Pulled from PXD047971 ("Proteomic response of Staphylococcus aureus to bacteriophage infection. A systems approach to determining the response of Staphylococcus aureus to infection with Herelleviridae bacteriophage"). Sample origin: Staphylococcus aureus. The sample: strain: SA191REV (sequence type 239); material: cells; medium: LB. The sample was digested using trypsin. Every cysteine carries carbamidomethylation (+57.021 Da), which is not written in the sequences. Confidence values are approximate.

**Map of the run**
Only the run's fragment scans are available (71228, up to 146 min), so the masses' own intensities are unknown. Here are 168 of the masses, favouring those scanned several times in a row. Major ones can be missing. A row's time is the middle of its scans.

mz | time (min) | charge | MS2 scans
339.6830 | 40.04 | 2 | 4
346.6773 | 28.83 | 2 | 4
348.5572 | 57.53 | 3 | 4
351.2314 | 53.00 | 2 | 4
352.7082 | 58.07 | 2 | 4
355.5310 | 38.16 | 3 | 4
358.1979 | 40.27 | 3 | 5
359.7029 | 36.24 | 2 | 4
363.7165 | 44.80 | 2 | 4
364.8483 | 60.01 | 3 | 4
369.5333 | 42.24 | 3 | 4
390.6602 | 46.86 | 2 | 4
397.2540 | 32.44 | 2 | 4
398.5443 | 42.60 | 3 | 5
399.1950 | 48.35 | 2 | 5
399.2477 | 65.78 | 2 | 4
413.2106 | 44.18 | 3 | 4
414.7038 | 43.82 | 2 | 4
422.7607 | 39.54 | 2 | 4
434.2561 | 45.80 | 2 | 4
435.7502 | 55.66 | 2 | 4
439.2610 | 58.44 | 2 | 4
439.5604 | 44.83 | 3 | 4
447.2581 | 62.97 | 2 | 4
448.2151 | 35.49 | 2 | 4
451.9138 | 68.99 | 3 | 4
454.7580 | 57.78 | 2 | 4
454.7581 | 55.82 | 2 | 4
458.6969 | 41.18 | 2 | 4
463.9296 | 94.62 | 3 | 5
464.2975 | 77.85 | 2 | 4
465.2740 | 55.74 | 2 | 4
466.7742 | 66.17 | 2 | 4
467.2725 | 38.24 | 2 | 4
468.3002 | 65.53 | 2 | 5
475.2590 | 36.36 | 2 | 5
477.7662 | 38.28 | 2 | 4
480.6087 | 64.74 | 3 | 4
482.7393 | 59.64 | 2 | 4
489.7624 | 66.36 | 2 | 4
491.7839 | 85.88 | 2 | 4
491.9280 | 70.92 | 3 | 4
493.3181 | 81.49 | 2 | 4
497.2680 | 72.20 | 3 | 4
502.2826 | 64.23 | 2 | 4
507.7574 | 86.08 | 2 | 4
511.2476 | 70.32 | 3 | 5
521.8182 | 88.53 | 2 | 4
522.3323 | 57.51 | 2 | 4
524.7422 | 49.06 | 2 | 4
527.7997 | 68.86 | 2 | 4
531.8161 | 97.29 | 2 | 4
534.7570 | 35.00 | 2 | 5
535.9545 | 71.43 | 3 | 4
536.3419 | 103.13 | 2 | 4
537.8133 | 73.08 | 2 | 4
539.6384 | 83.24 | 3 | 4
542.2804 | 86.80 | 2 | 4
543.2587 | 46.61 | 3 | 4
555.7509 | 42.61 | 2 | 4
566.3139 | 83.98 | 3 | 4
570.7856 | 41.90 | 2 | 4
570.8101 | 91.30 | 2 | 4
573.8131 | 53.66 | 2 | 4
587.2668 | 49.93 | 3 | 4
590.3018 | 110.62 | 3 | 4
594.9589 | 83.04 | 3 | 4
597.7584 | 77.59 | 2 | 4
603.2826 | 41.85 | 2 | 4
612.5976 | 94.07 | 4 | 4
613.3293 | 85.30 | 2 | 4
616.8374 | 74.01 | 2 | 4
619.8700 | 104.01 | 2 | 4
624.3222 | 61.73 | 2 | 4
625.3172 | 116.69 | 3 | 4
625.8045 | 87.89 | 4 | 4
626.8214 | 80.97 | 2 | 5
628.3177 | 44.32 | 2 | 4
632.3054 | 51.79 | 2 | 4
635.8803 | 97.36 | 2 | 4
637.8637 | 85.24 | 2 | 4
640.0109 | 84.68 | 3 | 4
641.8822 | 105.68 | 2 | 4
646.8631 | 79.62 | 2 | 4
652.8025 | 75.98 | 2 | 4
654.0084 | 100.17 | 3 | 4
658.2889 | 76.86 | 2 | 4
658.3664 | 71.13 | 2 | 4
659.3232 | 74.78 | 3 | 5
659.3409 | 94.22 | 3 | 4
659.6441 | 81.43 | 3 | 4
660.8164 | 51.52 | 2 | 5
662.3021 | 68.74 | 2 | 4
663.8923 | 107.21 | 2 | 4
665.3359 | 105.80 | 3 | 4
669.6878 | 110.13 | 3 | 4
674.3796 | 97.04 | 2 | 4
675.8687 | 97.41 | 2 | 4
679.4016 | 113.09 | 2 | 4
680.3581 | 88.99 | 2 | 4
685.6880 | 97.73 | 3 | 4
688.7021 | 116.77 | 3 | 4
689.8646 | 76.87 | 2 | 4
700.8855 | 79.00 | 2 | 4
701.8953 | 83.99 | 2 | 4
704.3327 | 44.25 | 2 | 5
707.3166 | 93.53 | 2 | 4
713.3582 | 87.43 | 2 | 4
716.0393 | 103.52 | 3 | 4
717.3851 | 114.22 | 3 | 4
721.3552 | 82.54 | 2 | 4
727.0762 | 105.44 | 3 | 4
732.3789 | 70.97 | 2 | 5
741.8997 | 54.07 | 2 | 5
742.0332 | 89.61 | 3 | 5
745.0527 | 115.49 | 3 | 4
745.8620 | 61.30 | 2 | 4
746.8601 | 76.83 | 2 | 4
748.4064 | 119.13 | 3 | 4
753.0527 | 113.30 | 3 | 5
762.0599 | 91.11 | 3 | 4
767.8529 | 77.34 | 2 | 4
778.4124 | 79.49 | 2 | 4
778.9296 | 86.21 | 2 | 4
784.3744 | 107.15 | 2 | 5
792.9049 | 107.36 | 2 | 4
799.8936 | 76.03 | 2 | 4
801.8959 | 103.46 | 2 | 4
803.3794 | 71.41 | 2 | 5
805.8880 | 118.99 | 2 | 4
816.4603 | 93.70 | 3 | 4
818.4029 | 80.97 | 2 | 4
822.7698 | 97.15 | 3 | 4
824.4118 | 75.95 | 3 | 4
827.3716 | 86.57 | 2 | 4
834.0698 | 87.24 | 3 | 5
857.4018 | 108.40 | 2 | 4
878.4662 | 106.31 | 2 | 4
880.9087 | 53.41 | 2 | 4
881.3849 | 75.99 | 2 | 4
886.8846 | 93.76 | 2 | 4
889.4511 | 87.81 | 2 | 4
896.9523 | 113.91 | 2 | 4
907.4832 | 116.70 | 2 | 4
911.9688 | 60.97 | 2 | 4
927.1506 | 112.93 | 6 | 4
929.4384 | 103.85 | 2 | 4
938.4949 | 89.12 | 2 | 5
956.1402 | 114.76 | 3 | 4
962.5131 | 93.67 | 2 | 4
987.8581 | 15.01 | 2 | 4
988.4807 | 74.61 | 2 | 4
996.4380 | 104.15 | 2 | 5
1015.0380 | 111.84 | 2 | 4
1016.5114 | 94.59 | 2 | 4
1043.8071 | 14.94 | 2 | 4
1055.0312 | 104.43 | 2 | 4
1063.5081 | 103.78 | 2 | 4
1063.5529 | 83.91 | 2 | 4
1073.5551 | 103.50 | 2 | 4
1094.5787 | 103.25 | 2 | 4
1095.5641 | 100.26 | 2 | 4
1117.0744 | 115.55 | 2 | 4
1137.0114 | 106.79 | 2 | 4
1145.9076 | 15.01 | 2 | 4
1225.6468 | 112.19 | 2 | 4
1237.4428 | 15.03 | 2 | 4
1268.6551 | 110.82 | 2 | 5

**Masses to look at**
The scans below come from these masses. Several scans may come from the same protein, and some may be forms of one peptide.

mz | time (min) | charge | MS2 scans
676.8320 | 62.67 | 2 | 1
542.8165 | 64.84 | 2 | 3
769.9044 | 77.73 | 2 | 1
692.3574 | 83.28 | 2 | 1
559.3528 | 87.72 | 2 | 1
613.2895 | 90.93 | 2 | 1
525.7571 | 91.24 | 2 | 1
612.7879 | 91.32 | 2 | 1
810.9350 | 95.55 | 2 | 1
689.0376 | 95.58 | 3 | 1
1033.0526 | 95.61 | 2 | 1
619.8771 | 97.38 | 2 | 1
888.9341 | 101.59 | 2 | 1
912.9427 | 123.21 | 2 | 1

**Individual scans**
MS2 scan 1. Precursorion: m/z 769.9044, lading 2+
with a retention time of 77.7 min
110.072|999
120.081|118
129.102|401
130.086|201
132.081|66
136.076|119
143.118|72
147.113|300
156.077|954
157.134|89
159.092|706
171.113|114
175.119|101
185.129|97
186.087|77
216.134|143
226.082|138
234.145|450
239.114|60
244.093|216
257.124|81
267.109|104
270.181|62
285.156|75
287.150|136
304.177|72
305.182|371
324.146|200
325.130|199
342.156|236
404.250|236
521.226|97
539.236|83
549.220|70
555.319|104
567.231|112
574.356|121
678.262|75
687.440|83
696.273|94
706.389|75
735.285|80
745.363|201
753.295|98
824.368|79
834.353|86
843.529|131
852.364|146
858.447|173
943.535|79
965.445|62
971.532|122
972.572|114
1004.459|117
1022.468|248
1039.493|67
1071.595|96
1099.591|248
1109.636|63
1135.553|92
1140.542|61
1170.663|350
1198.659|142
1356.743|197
Assignment: ENWHEGVLGIVASK (99%)
Peak assignments:
110.072|999 (imm(H))
120.081|118 (?)
129.102|401 (y1-H2O)
130.086|201 (y1-NH3)
132.081|66 (?)
136.076|119 (?)
143.118|72 (int(LG-CO))
147.113|300 (y1)
156.077|954 (?)
157.134|89 (?)
159.092|706 (imm(W))
171.113|114 (int(LG))
175.119|101 (?)
185.129|97 (?)
186.087|77 (?)
216.134|143 (y2-H2O)
226.082|138 (b2-H2O)
234.145|450 (y2)
239.114|60 (int(HE-CO))
244.093|216 (b2)
257.124|81 (?)
267.109|104 (int(HE))
270.181|62 (int(GVL))
285.156|75 (?)
287.150|136 (?)
304.177|72 (?)
305.182|371 (y3)
324.146|200 (int(WH))
325.130|199 (?)
342.156|236 (?)
404.250|236 (y4)
521.226|97 (?)
539.236|83 (a4)
549.220|70 (b4-H2O)
555.319|104 (y11²⁺)
567.231|112 (b4)
574.356|121 (y6)
678.262|75 (b5-H2O)
687.440|83 (y7)
696.273|94 (b5)
706.389|75 (?)
735.285|80 (b6-H2O)
745.363|201 (?)
753.295|98 (b6)
824.368|79 (a7)
834.353|86 (b7-H2O)
843.529|131 (y9)
852.364|146 (b7)
858.447|173 (?)
943.535|79 (?)
965.445|62 (b8)
971.532|122 (?)
972.572|114 (y10)
1004.459|117 (b9-H2O)
1022.468|248 (b9)
1039.493|67 (?)
1071.595|96 (?)
1099.591|248 (?)
1109.636|63 (y11)
1135.553|92 (b10)
1140.542|61 (?)
1170.663|350 (?)
1198.659|142 (?)
1356.743|197 (?)

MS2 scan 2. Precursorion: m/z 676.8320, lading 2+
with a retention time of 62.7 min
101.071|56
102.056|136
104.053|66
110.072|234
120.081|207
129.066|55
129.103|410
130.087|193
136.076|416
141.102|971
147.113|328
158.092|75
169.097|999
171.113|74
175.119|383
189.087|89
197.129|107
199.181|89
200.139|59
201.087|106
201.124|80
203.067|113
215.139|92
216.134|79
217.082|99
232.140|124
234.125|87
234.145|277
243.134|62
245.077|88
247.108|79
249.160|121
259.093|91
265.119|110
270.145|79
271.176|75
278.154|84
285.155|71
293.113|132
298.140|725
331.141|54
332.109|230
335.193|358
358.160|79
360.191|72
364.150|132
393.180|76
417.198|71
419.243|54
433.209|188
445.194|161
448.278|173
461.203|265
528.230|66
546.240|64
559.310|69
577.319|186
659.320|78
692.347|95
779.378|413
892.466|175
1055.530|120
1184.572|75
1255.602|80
Assignment: PAEYISDELTSK (99%)
Peak assignments:
101.071|56 (?)
102.056|136 (imm(E))
104.053|66 (?)
110.072|234 (?)
120.081|207 (?)
129.066|55 (?)
129.103|410 (y1-H2O)
130.087|193 (y1-NH3)
136.076|416 (imm(Y))
141.102|971 (a2)
147.113|328 (y1)
158.092|75 (?)
169.097|999 (b2)
171.113|74 (?)
175.119|383 (?)
189.087|89 (int(TS))
197.129|107 (int(LT-H2O))
199.181|89 (?)
200.139|59 (?)
201.087|106 (int(AE))
201.124|80 (int(IS))
203.067|113 (int(SD))
215.139|92 (int(LT))
216.134|79 (y2-H2O)
217.082|99 (int(DE-CO))
232.140|124 (?)
234.125|87 (?)
234.145|277 (y2)
243.134|62 (int(EL))
245.077|88 (int(DE))
247.108|79 (?)
249.160|121 (?)
259.093|91 (?)
265.119|110 (int(EY-CO))
270.145|79 (a3)
271.176|75 (?)
278.154|84 (?)
285.155|71 (?)
293.113|132 (int(EY))
298.140|725 (b3)
331.141|54 (?)
332.109|230 (int(SDE))
335.193|358 (y3)
358.160|79 (int(DEL))
360.191|72 (?)
364.150|132 (int(AEY))
393.180|76 (?)
417.198|71 (?)
419.243|54 (?)
433.209|188 (a4)
445.194|161 (int(ISDE))
448.278|173 (y4)
461.203|265 (b4)
528.230|66 (?)
546.240|64 (?)
559.310|69 (y5-H2O)
577.319|186 (y5)
659.320|78 (?)
692.347|95 (y6)
779.378|413 (y7)
892.466|175 (y8)
1055.530|120 (y9)
1184.572|75 (y10)
1255.602|80 (y11)

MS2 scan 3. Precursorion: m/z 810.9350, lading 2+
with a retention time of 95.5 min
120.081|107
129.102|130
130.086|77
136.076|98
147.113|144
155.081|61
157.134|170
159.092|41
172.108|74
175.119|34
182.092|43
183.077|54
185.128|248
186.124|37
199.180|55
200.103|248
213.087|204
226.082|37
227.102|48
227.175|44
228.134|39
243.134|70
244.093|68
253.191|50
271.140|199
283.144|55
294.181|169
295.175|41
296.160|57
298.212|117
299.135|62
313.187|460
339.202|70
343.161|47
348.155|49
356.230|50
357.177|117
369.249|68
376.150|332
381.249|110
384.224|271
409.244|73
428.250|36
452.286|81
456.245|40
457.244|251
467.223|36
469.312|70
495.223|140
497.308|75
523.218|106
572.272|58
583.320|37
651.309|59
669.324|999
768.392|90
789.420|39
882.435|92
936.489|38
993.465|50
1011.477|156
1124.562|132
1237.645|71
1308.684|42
Assignment: LAQALIENVPDYFK (99%)
Peak assignments:
120.081|107 (imm(F))
129.102|130 (y1-H2O)
130.086|77 (y1-NH3)
136.076|98 (imm(Y))
147.113|144 (y1)
155.081|61 (?)
157.134|170 (a2)
159.092|41 (?)
172.108|74 (int(AQ-CO))
175.119|34 (?)
182.092|43 (?)
183.077|54 (?)
185.128|248 (b2)
186.124|37 (?)
199.180|55 (int(LI-CO))
200.103|248 (int(AQ))
213.087|204 (int(PD))
226.082|37 (int(EN-H2O))
227.102|48 (?)
227.175|44 (int(LI))
228.134|39 (?)
243.134|70 (int(IE))
244.093|68 (int(EN))
253.191|50 (?)
271.140|199 (int(AQA))
283.144|55 (?)
294.181|169 (y2)
295.175|41 (b3-H2O)
296.160|57 (b3-NH3)
298.212|117 (int(ALI))
299.135|62 (?)
313.187|460 (b3)
339.202|70 (?)
343.161|47 (int(ENV))
348.155|49 (?)
356.230|50 (a4)
357.177|117 (int(IEN))
369.249|68 (?)
376.150|332 (int(PDY))
381.249|110 (?)
384.224|271 (b4)
409.244|73 (?)
428.250|36 (?)
452.286|81 (?)
456.245|40 (int(IENV))
457.244|251 (y3)
467.223|36 (?)
469.312|70 (a5)
495.223|140 (?)
497.308|75 (b5)
523.218|106 (int(PDYF))
572.272|58 (y4)
583.320|37 (?)
651.309|59 (y5-H2O)
669.324|999 (y5)
768.392|90 (y6)
789.420|39 (?)
882.435|92 (y7)
936.489|38 (?)
993.465|50 (y8-H2O)
1011.477|156 (y8)
1124.562|132 (y9)
1237.645|71 (y10)
1308.684|42 (y11)

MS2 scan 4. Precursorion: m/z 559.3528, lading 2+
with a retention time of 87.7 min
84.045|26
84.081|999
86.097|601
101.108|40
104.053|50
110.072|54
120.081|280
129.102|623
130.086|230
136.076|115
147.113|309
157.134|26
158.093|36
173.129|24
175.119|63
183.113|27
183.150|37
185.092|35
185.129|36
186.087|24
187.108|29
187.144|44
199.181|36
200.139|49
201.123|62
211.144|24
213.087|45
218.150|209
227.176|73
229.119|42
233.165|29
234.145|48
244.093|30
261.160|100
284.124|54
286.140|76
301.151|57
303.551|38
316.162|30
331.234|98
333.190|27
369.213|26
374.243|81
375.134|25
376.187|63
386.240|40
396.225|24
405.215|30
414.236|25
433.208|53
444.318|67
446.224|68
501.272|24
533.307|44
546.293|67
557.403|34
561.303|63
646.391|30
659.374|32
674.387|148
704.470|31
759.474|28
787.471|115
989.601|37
Assignment: KGDLFLLLAK (99%)
Peak assignments:
84.045|26 (?)
84.081|999 (imm(K-NH3))
86.097|601 (imm(L/I))
101.108|40 (a1)
104.053|50 (?)
110.072|54 (?)
120.081|280 (imm(F))
129.102|623 (y1-H2O)
130.086|230 (y1-NH3)
136.076|115 (?)
147.113|309 (y1)
157.134|26 (int(LA-CO))
158.093|36 (?)
173.129|24 (?)
175.119|63 (?)
183.113|27 (?)
183.150|37 (?)
185.092|35 (?)
185.129|36 (int(LA))
186.087|24 (?)
187.108|29 (?)
187.144|44 (?)
199.181|36 (int(LL-CO))
200.139|49 (y2-H2O)
201.123|62 (y2-NH3)
211.144|24 (?)
213.087|45 (?)
218.150|209 (y2)
227.176|73 (int(LL))
229.119|42 (int(DL))
233.165|29 (int(LF-CO))
234.145|48 (?)
244.093|30 (?)
261.160|100 (int(LF))
284.124|54 (b3-NH3)
286.140|76 (int(GDL))
301.151|57 (b3)
303.551|38 (?)
316.162|30 (?)
331.234|98 (y3)
333.190|27 (?)
369.213|26 (?)
374.243|81 (int(LFL))
375.134|25 (?)
376.187|63 (int(DLF))
386.240|40 (a4)
396.225|24 (b4-H2O)
405.215|30 (?)
414.236|25 (b4)
433.208|53 (int(GDLF))
444.318|67 (y4)
446.224|68 (?)
501.272|24 (?)
533.307|44 (a5)
546.293|67 (?)
557.403|34 (y5)
561.303|63 (b5)
646.391|30 (a6)
659.374|32 (?)
674.387|148 (b6)
704.470|31 (y6)
759.474|28 (a7)
787.471|115 (b7)
989.601|37 (y9)

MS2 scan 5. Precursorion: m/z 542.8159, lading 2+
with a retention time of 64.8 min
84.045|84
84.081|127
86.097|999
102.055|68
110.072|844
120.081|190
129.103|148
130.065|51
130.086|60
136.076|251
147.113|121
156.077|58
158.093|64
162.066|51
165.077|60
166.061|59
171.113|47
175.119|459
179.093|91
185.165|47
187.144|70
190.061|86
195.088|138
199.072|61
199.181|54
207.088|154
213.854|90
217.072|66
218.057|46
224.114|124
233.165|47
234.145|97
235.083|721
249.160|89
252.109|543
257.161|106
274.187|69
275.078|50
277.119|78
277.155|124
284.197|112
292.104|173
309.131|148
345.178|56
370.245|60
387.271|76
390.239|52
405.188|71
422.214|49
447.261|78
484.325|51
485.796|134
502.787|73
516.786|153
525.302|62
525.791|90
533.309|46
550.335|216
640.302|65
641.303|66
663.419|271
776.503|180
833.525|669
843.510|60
Assignment: NHGLIYLVR (99%)
Peak assignments:
84.045|84 (?)
84.081|127 (?)
86.097|999 (imm(L/I))
102.055|68 (?)
110.072|844 (imm(H))
120.081|190 (?)
129.103|148 (?)
130.065|51 (?)
130.086|60 (?)
136.076|251 (imm(Y))
147.113|121 (?)
156.077|58 (?)
158.093|64 (y1-NH3)
162.066|51 (?)
165.077|60 (?)
166.061|59 (?)
171.113|47 (int(GL))
175.119|459 (y1)
179.093|91 (?)
185.165|47 (?)
187.144|70 (?)
190.061|86 (?)
195.088|138 (int(HG))
199.072|61 (?)
199.181|54 (?)
207.088|154 (?)
213.854|90 (?)
217.072|66 (?)
218.057|46 (?)
224.114|124 (a2)
233.165|47 (?)
234.145|97 (?)
235.083|721 (b2-NH3)
249.160|89 (int(IY-CO))
252.109|543 (b2)
257.161|106 (y2-NH3)
274.187|69 (y2)
275.078|50 (?)
277.119|78 (?)
277.155|124 (int(IY))
284.197|112 (int(GLI))
292.104|173 (b3-NH3)
309.131|148 (b3)
345.178|56 (?)
370.245|60 (y3-NH3)
387.271|76 (y3)
390.239|52 (int(LIY))
405.188|71 (b4-NH3)
422.214|49 (b4)
447.261|78 (int(GLIY))
484.325|51 (?)
485.796|134 (y8²⁺)
502.787|73 (?)
516.786|153 (?)
525.302|62 (?)
525.791|90 (?)
533.309|46 (y4-NH3)
550.335|216 (y4)
640.302|65 (?)
641.303|66 (?)
663.419|271 (y5)
776.503|180 (y6)
833.525|669 (y7)
843.510|60 (?)

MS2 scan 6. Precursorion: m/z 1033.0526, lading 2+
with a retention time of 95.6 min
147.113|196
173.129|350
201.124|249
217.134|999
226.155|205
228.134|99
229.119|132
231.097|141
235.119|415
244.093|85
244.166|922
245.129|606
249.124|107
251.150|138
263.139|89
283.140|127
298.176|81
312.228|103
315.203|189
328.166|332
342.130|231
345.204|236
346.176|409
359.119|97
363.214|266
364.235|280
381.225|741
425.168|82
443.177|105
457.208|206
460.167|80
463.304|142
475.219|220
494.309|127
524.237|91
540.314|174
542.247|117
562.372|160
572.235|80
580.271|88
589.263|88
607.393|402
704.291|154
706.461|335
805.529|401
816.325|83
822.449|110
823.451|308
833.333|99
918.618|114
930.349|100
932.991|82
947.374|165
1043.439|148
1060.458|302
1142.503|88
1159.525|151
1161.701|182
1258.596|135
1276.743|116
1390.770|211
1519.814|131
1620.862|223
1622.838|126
Assignment: SLPFTENDENIVVLIHPK (99%)
Peak assignments:
147.113|196 (y1)
173.129|350 (a2)
201.124|249 (b2)
217.134|999 (?)
226.155|205 (y2-H2O)
228.134|99 (?)
229.119|132 (?)
231.097|141 (?)
235.119|415 (?)
244.093|85 (?)
244.166|922 (y2)
245.129|606 (?)
249.124|107 (?)
251.150|138 (?)
263.139|89 (?)
283.140|127 (?)
298.176|81 (b3)
312.228|103 (int(IVV))
315.203|189 (?)
328.166|332 (int(PFT-H2O))
342.130|231 (?)
345.204|236 (?)
346.176|409 (int(PFT))
359.119|97 (int(END))
363.214|266 (y3-H2O)
364.235|280 (int(LIH))
381.225|741 (y3)
425.168|82 (?)
443.177|105 (?)
457.208|206 (?)
460.167|80 (int(TEND))
463.304|142 (int(VLIH))
475.219|220 (int(PFTE))
494.309|127 (y4)
524.237|91 (?)
540.314|174 (?)
542.247|117 (?)
562.372|160 (?)
572.235|80 (?)
580.271|88 (?)
589.263|88 (int(PFTEN))
607.393|402 (y5)
704.291|154 (int(PFTEND))
706.461|335 (y6)
805.529|401 (y7)
816.325|83 (?)
822.449|110 (?)
823.451|308 (?)
833.333|99 (?)
918.618|114 (y8)
930.349|100 (?)
932.991|82 (y16²⁺)
947.374|165 (?)
1043.439|148 (?)
1060.458|302 (?)
1142.503|88 (?)
1159.525|151 (?)
1161.701|182 (y10)
1258.596|135 (?)
1276.743|116 (?)
1390.770|211 (y12)
1519.814|131 (y13)
1620.862|223 (y14)
1622.838|126 (?)

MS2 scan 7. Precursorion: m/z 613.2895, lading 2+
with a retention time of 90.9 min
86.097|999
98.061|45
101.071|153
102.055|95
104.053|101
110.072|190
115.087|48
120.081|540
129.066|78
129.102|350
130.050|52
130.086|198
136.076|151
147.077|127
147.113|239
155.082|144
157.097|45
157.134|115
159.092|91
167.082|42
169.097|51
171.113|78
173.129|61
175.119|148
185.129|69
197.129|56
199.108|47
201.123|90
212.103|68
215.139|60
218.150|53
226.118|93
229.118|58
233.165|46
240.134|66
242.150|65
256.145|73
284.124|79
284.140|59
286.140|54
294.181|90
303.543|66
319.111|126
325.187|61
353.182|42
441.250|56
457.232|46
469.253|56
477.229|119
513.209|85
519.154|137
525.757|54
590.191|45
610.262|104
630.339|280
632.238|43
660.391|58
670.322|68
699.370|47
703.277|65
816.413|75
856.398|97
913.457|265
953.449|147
Assignment: SSPPWNDFFK picked at isotope +1 (99%)
Peak assignments:
86.097|999 (?)
98.061|45 (?)
101.071|153 (?)
102.055|95 (?)
104.053|101 (?)
110.072|190 (?)
115.087|48 (?)
120.081|540 (imm(F))
129.066|78 (?)
129.102|350 (y1-H2O)
130.050|52 (?)
130.086|198 (y1-NH3)
136.076|151 (?)
147.077|127 (a2)
147.113|239 (y1)
155.082|144 (?)
157.097|45 (?)
157.134|115 (?)
159.092|91 (imm(W))
167.082|42 (?)
169.097|51 (?)
171.113|78 (?)
173.129|61 (?)
175.119|148 (?)
185.129|69 (?)
197.129|56 (?)
199.108|47 (?)
201.123|90 (?)
212.103|68 (?)
215.139|60 (?)
218.150|53 (?)
226.118|93 (?)
229.118|58 (?)
233.165|46 (?)
240.134|66 (?)
242.150|65 (?)
256.145|73 (?)
284.124|79 (?)
284.140|59 (?)
286.140|54 (?)
294.181|90 (y2)
303.543|66 (?)
319.111|126 (?)
325.187|61 (?)
353.182|42 (?)
441.250|56 (y3)
457.232|46 (?)
469.253|56 (?)
477.229|119 (y7²⁺)
513.209|85 (int(PWND))
519.154|137 (?)
525.757|54 (y8²⁺)
590.191|45 (?)
610.262|104 (int(PPWND))
630.339|280 (?)
632.238|43 (?)
660.391|58 (?)
670.322|68 (y5)
699.370|47 (?)
703.277|65 (?)
816.413|75 (?)
856.398|97 (y6)
913.457|265 (?)
953.449|147 (y7)

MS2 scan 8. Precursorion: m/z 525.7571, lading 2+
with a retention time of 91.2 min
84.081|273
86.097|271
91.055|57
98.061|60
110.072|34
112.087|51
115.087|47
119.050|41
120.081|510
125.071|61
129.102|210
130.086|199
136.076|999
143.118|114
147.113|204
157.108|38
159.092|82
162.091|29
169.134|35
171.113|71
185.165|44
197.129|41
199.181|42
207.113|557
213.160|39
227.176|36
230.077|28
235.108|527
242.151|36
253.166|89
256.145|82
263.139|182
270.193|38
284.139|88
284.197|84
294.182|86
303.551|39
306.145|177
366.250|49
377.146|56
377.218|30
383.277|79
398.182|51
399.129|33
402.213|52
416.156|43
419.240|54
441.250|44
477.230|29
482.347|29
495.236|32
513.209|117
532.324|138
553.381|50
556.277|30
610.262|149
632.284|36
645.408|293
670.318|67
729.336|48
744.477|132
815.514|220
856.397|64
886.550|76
Assignment: PPWNDFFK (98%)
Peak assignments:
84.081|273 (imm(K-NH3))
86.097|271 (?)
91.055|57 (?)
98.061|60 (?)
110.072|34 (?)
112.087|51 (?)
115.087|47 (?)
119.050|41 (?)
120.081|510 (imm(F))
125.071|61 (?)
129.102|210 (y1-H2O)
130.086|199 (y1-NH3)
136.076|999 (?)
143.118|114 (?)
147.113|204 (y1)
157.108|38 (?)
159.092|82 (imm(W))
162.091|29 (?)
169.134|35 (?)
171.113|71 (?)
185.165|44 (?)
197.129|41 (?)
199.181|42 (?)
207.113|557 (?)
213.160|39 (?)
227.176|36 (?)
230.077|28 (?)
235.108|527 (?)
242.151|36 (?)
253.166|89 (?)
256.145|82 (?)
263.139|182 (?)
270.193|38 (?)
284.139|88 (?)
284.197|84 (?)
294.182|86 (y2)
303.551|39 (?)
306.145|177 (?)
366.250|49 (?)
377.146|56 (?)
377.218|30 (?)
383.277|79 (?)
398.182|51 (?)
399.129|33 (?)
402.213|52 (?)
416.156|43 (?)
419.240|54 (?)
441.250|44 (y3)
477.230|29 (y7²⁺)
482.347|29 (?)
495.236|32 (b4)
513.209|117 (?)
532.324|138 (?)
553.381|50 (?)
556.277|30 (y4)
610.262|149 (b5)
632.284|36 (?)
645.408|293 (?)
670.318|67 (y5)
729.336|48 (?)
744.477|132 (?)
815.514|220 (?)
856.397|64 (y6)
886.550|76 (?)

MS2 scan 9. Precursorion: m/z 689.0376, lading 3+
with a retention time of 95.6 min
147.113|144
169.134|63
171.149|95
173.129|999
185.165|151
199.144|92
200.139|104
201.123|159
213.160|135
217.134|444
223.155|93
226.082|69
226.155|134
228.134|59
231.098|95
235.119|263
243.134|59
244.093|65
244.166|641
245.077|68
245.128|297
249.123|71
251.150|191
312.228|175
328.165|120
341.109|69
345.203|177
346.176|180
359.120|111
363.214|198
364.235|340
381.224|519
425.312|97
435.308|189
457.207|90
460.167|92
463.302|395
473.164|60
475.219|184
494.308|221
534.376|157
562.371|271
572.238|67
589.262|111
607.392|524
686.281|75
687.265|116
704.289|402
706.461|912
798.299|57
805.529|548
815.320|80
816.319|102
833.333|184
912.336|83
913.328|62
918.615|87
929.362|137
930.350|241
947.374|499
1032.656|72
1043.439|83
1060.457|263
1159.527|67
The same neutral mass as scan 6, at another charge and at about the same time. Shared peaks include that scan's y1, y2, y3, y4, y5, y6, y7 and y8.
Assignment: SLPFTENDENIVVLIHPK (99%)
Peak assignments:
147.113|144 (y1)
169.134|63 (?)
171.149|95 (?)
173.129|999 (a2)
185.165|151 (?)
199.144|92 (?)
200.139|104 (?)
201.123|159 (b2)
213.160|135 (?)
217.134|444 (?)
223.155|93 (?)
226.082|69 (?)
226.155|134 (y2-H2O)
228.134|59 (?)
231.098|95 (?)
235.119|263 (?)
243.134|59 (?)
244.093|65 (?)
244.166|641 (y2)
245.077|68 (?)
245.128|297 (?)
249.123|71 (?)
251.150|191 (?)
312.228|175 (int(IVV))
328.165|120 (int(PFT-H2O))
341.109|69 (int(END-H2O))
345.203|177 (?)
346.176|180 (int(PFT))
359.120|111 (int(END))
363.214|198 (y3-H2O)
364.235|340 (int(LIH))
381.224|519 (y3)
425.312|97 (int(IVVL))
435.308|189 (?)
457.207|90 (?)
460.167|92 (int(TEND))
463.302|395 (int(VLIH))
473.164|60 (int(NDEN))
475.219|184 (int(PFTE))
494.308|221 (y4)
534.376|157 (?)
562.371|271 (?)
572.238|67 (?)
589.262|111 (int(PFTEN))
607.392|524 (y5)
686.281|75 (?)
687.265|116 (?)
704.289|402 (int(PFTEND))
706.461|912 (y6)
798.299|57 (?)
805.529|548 (y7)
815.320|80 (?)
816.319|102 (?)
833.333|184 (?)
912.336|83 (?)
913.328|62 (?)
918.615|87 (y8)
929.362|137 (?)
930.350|241 (?)
947.374|499 (?)
1032.656|72 (y9)
1043.439|83 (?)
1060.457|263 (?)
1159.527|67 (?)

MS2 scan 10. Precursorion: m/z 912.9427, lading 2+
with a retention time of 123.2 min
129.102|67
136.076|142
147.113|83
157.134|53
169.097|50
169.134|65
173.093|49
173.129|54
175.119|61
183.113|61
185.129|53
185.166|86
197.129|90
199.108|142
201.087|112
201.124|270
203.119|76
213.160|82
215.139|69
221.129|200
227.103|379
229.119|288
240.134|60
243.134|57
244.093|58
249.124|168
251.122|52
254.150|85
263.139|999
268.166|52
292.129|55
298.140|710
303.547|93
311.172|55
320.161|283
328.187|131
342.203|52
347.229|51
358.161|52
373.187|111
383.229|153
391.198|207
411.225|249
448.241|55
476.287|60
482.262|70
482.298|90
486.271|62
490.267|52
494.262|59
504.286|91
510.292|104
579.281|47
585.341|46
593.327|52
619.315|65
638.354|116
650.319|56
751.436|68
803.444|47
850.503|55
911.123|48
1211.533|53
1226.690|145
Assignment: DIVATITEEAMAMAETK picked at isotope +1 (90%)
Peak assignments:
129.102|67 (y1-H2O)
136.076|142 (?)
147.113|83 (y1)
157.134|53 (?)
169.097|50 (?)
169.134|65 (?)
173.093|49 (?)
173.129|54 (?)
175.119|61 (?)
183.113|61 (?)
185.129|53 (?)
185.166|86 (?)
197.129|90 (?)
199.108|142 (?)
201.087|112 (?)
201.124|270 (a2)
203.119|76 (?)
213.160|82 (?)
215.139|69 (?)
221.129|200 (?)
227.103|379 (?)
229.119|288 (b2)
240.134|60 (?)
243.134|57 (?)
244.093|58 (?)
249.124|168 (?)
251.122|52 (?)
254.150|85 (?)
263.139|999 (?)
268.166|52 (?)
292.129|55 (?)
298.140|710 (?)
303.547|93 (?)
311.172|55 (?)
320.161|283 (?)
328.187|131 (b3)
342.203|52 (?)
347.229|51 (?)
358.161|52 (?)
373.187|111 (?)
383.229|153 (?)
391.198|207 (?)
411.225|249 (?)
448.241|55 (y4)
476.287|60 (?)
482.262|70 (b5-H2O)
482.298|90 (?)
486.271|62 (?)
490.267|52 (?)
494.262|59 (?)
504.286|91 (?)
510.292|104 (?)
579.281|47 (y5)
585.341|46 (?)
593.327|52 (?)
619.315|65 (?)
638.354|116 (?)
650.319|56 (y6)
751.436|68 (?)
803.444|47 (?)
850.503|55 (?)
911.123|48 (?)
1211.533|53 (y11)
1226.690|145 (?)

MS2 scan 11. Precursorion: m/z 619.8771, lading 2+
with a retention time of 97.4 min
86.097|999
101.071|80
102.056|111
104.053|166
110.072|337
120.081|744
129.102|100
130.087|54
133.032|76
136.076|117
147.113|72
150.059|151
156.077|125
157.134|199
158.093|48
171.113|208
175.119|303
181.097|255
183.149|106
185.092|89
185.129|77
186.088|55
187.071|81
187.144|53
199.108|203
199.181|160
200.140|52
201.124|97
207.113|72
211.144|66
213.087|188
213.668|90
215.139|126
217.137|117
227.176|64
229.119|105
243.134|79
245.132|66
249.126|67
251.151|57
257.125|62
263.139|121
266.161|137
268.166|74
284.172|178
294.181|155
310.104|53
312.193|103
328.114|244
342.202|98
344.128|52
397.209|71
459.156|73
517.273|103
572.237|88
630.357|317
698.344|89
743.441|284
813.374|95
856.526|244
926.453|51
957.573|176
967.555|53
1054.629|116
Assignment: ALPTLILNIDR (99%)
Peak assignments:
86.097|999 (imm(L/I))
101.071|80 (?)
102.056|111 (?)
104.053|166 (?)
110.072|337 (?)
120.081|744 (?)
129.102|100 (?)
130.087|54 (?)
133.032|76 (?)
136.076|117 (?)
147.113|72 (?)
150.059|151 (?)
156.077|125 (?)
157.134|199 (a2)
158.093|48 (y1-NH3)
171.113|208 (?)
175.119|303 (y1)
181.097|255 (?)
183.149|106 (?)
185.092|89 (?)
185.129|77 (b2)
186.088|55 (?)
187.071|81 (?)
187.144|53 (?)
199.108|203 (?)
199.181|160 (?)
200.140|52 (?)
201.124|97 (?)
207.113|72 (?)
211.144|66 (?)
213.087|188 (?)
213.668|90 (?)
215.139|126 (?)
217.137|117 (?)
227.176|64 (?)
229.119|105 (?)
243.134|79 (?)
245.132|66 (?)
249.126|67 (?)
251.151|57 (?)
257.125|62 (?)
263.139|121 (?)
266.161|137 (?)
268.166|74 (?)
284.172|178 (?)
294.181|155 (int(LPT-H2O))
310.104|53 (?)
312.193|103 (int(LPT))
328.114|244 (?)
342.202|98 (?)
344.128|52 (?)
397.209|71 (?)
459.156|73 (?)
517.273|103 (y4)
572.237|88 (?)
630.357|317 (y5)
698.344|89 (?)
743.441|284 (y6)
813.374|95 (?)
856.526|244 (y7)
926.453|51 (?)
957.573|176 (y8)
967.555|53 (?)
1054.629|116 (y9)

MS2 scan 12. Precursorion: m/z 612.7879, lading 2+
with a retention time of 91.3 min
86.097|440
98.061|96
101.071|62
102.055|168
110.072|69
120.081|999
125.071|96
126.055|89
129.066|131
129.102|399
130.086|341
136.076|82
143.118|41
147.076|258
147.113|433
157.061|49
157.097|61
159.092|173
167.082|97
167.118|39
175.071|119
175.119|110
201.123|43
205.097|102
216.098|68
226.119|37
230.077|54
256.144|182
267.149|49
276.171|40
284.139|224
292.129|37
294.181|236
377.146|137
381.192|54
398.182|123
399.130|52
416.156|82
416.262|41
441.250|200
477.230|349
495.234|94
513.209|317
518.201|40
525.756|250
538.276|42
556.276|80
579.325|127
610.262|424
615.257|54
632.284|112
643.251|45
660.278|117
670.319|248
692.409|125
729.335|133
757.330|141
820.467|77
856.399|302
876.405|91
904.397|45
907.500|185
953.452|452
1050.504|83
Against scan 8, this peptide measures about 174.06 Da heavier. Recurring here: scan 8's y1, y2, y3, y4, y5, y6 and y7²⁺.
Assignment: SSPPWNDFFK (99%)
Peak assignments:
86.097|440 (?)
98.061|96 (?)
101.071|62 (?)
102.055|168 (?)
110.072|69 (?)
120.081|999 (imm(F))
125.071|96 (?)
126.055|89 (?)
129.066|131 (?)
129.102|399 (y1-H2O)
130.086|341 (y1-NH3)
136.076|82 (?)
143.118|41 (?)
147.076|258 (a2)
147.113|433 (y1)
157.061|49 (b2-H2O)
157.097|61 (?)
159.092|173 (imm(W))
167.082|97 (?)
167.118|39 (?)
175.071|119 (b2)
175.119|110 (?)
201.123|43 (?)
205.097|102 (?)
216.098|68 (?)
226.119|37 (?)
230.077|54 (int(ND))
256.144|182 (int(PW-CO))
267.149|49 (?)
276.171|40 (y2-H2O)
284.139|224 (int(PW))
292.129|37 (?)
294.181|236 (y2)
377.146|137 (int(NDF))
381.192|54 (int(PPW))
398.182|123 (int(PWN))
399.130|52 (?)
416.156|82 (int(WND))
416.262|41 (?)
441.250|200 (y3)
477.230|349 (y7²⁺)
495.234|94 (int(PPWN))
513.209|317 (int(PWND))
518.201|40 (?)
525.756|250 (y8²⁺)
538.276|42 (?)
556.276|80 (y4)
579.325|127 (?)
610.262|424 (int(PPWND))
615.257|54 (?)
632.284|112 (?)
643.251|45 (?)
660.278|117 (int(PWNDF))
670.319|248 (y5)
692.409|125 (?)
729.335|133 (?)
757.330|141 (int(PPWNDF))
820.467|77 (?)
856.399|302 (y6)
876.405|91 (?)
904.397|45 (?)
907.500|185 (?)
953.452|452 (y7)
1050.504|83 (y8)
Likely co-fragmented peptide: FGLSQLYQLR, 2+, precursor 612.84. Ions: y1 175.12, b2 205.10, y3 416.26, y4 579.33, y5 692.41, y6 820.47, y7 907.50

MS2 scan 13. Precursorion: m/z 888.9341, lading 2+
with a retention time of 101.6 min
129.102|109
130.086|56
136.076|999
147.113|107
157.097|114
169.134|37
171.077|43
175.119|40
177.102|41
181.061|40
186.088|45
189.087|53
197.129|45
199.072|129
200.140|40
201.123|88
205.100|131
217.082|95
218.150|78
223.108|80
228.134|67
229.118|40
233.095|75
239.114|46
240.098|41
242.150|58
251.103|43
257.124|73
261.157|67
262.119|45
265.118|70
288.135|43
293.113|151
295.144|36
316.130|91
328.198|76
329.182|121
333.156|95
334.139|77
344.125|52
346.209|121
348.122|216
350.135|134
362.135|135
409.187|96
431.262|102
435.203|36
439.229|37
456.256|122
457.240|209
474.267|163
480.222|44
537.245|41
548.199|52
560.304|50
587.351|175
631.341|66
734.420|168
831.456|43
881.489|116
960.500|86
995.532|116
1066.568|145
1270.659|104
Assignment: TMDIENIESLAEGLNK (99%)
Peak assignments:
129.102|109 (y1-H2O)
130.086|56 (y1-NH3)
136.076|999 (?)
147.113|107 (y1)
157.097|114 (?)
169.134|37 (?)
171.077|43 (?)
175.119|40 (?)
177.102|41 (?)
181.061|40 (?)
186.088|45 (?)
189.087|53 (?)
197.129|45 (?)
199.072|129 (?)
200.140|40 (?)
201.123|88 (?)
205.100|131 (a2)
217.082|95 (?)
218.150|78 (?)
223.108|80 (?)
228.134|67 (?)
229.118|40 (?)
233.095|75 (b2)
239.114|46 (?)
240.098|41 (?)
242.150|58 (?)
251.103|43 (?)
257.124|73 (?)
261.157|67 (y2)
262.119|45 (?)
265.118|70 (?)
288.135|43 (?)
293.113|151 (?)
295.144|36 (?)
316.130|91 (?)
328.198|76 (?)
329.182|121 (?)
333.156|95 (?)
334.139|77 (?)
344.125|52 (?)
346.209|121 (?)
348.122|216 (b3)
350.135|134 (?)
362.135|135 (?)
409.187|96 (?)
431.262|102 (y4)
435.203|36 (?)
439.229|37 (?)
456.256|122 (?)
457.240|209 (?)
474.267|163 (?)
480.222|44 (?)
537.245|41 (?)
548.199|52 (?)
560.304|50 (y5)
587.351|175 (?)
631.341|66 (y6)
734.420|168 (?)
831.456|43 (y8)
881.489|116 (?)
960.500|86 (y9)
995.532|116 (?)
1066.568|145 (?)
1270.659|104 (?)

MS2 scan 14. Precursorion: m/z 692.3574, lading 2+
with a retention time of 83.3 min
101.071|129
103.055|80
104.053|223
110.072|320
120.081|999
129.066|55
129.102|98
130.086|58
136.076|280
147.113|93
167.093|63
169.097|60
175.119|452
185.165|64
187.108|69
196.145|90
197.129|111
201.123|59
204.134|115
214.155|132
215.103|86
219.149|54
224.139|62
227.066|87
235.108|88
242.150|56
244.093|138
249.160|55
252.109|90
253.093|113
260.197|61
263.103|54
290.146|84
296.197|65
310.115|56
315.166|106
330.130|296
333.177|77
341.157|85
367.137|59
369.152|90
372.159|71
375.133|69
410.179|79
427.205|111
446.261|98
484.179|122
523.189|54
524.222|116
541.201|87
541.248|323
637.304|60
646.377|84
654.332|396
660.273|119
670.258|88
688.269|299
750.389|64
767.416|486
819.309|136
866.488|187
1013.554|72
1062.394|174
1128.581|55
Assignment: QLLYQDFSEIK (90%)
Peak assignments:
101.071|129 (a1)
103.055|80 (?)
104.053|223 (?)
110.072|320 (?)
120.081|999 (imm(F))
129.066|55 (?)
129.102|98 (y1-H2O)
130.086|58 (y1-NH3)
136.076|280 (imm(Y))
147.113|93 (y1)
167.093|63 (?)
169.097|60 (?)
175.119|452 (?)
185.165|64 (?)
187.108|69 (?)
196.145|90 (?)
197.129|111 (?)
201.123|59 (?)
204.134|115 (?)
214.155|132 (a2)
215.103|86 (?)
219.149|54 (?)
224.139|62 (b2-H2O)
227.066|87 (?)
235.108|88 (?)
242.150|56 (b2)
244.093|138 (?)
249.160|55 (?)
252.109|90 (?)
253.093|113 (?)
260.197|61 (y2)
263.103|54 (?)
290.146|84 (?)
296.197|65 (?)
310.115|56 (?)
315.166|106 (?)
330.130|296 (?)
333.177|77 (?)
341.157|85 (?)
367.137|59 (?)
369.152|90 (?)
372.159|71 (?)
375.133|69 (?)
410.179|79 (?)
427.205|111 (?)
446.261|98 (?)
484.179|122 (?)
523.189|54 (?)
524.222|116 (?)
541.201|87 (?)
541.248|323 (?)
637.304|60 (?)
646.377|84 (?)
654.332|396 (?)
660.273|119 (?)
670.258|88 (?)
688.269|299 (?)
750.389|64 (?)
767.416|486 (?)
819.309|136 (?)
866.488|187 (?)
1013.554|72 (?)
1062.394|174 (?)
1128.581|55 (?)
Likely co-fragmented peptide: SSGHDGFMQDFVLLNHDR, 3+, precursor 692.32. Ions: y1 175.12, y2 290.15, b4 369.15, y3 427.21, b5 484.18, b6 541.20, y4 541.25, y5 654.33, b7 688.27, y6 767.42, b8 819.31, y7 866.49, y8 1013.55, b10 1062.39, y9 1128.58

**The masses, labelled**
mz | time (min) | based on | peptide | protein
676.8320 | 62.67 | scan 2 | PAEYISDELTSK | recJ
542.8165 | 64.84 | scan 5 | NHGLIYLVR | Putative transporter protein (A0A8S1I569)
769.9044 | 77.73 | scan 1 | ENWHEGVLGIVASK | recJ
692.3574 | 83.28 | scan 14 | QLLYQDFSEIK | recJ
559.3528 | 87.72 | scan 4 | KGDLFLLLAK | recJ
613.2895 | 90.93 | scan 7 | SSPPWNDFFK picked at isotope +1 | Putative transporter protein (A0A8S1I569)
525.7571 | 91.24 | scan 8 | PPWNDFFK | Putative transporter protein (A0A8S1I569)
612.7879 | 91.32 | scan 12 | SSPPWNDFFK | Putative transporter protein (A0A8S1I569)
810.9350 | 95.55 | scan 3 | LAQALIENVPDYFK | recJ
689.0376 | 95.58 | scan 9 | SLPFTENDENIVVLIHPK | recJ
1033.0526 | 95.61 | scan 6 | SLPFTENDENIVVLIHPK | recJ
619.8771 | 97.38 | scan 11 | ALPTLILNIDR | recJ
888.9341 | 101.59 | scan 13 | TMDIENIESLAEGLNK | recJ
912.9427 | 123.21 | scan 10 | DIVATITEEAMAMAETK picked at isotope +1 | recJ

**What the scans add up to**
- Scans 1, 2, 3, 4, 6, 9, 10, 11, 13 and 14: 9 peptides of Single-stranded-DNA-specific exonuclease RecJ (recJ, A0A6B5TRV3). These scans cover residues 13-24, 205-218, 321-337, 340-363, 369-379, 420-435, 573-590 and 739-749 of its 757 residues.
- Scans 5, 7, 8 and 12: 3 peptides of Putative transporter protein (garP_1, A0A8S1I569). These scans cover residues 98-106 and 216-225 of its 425 residues.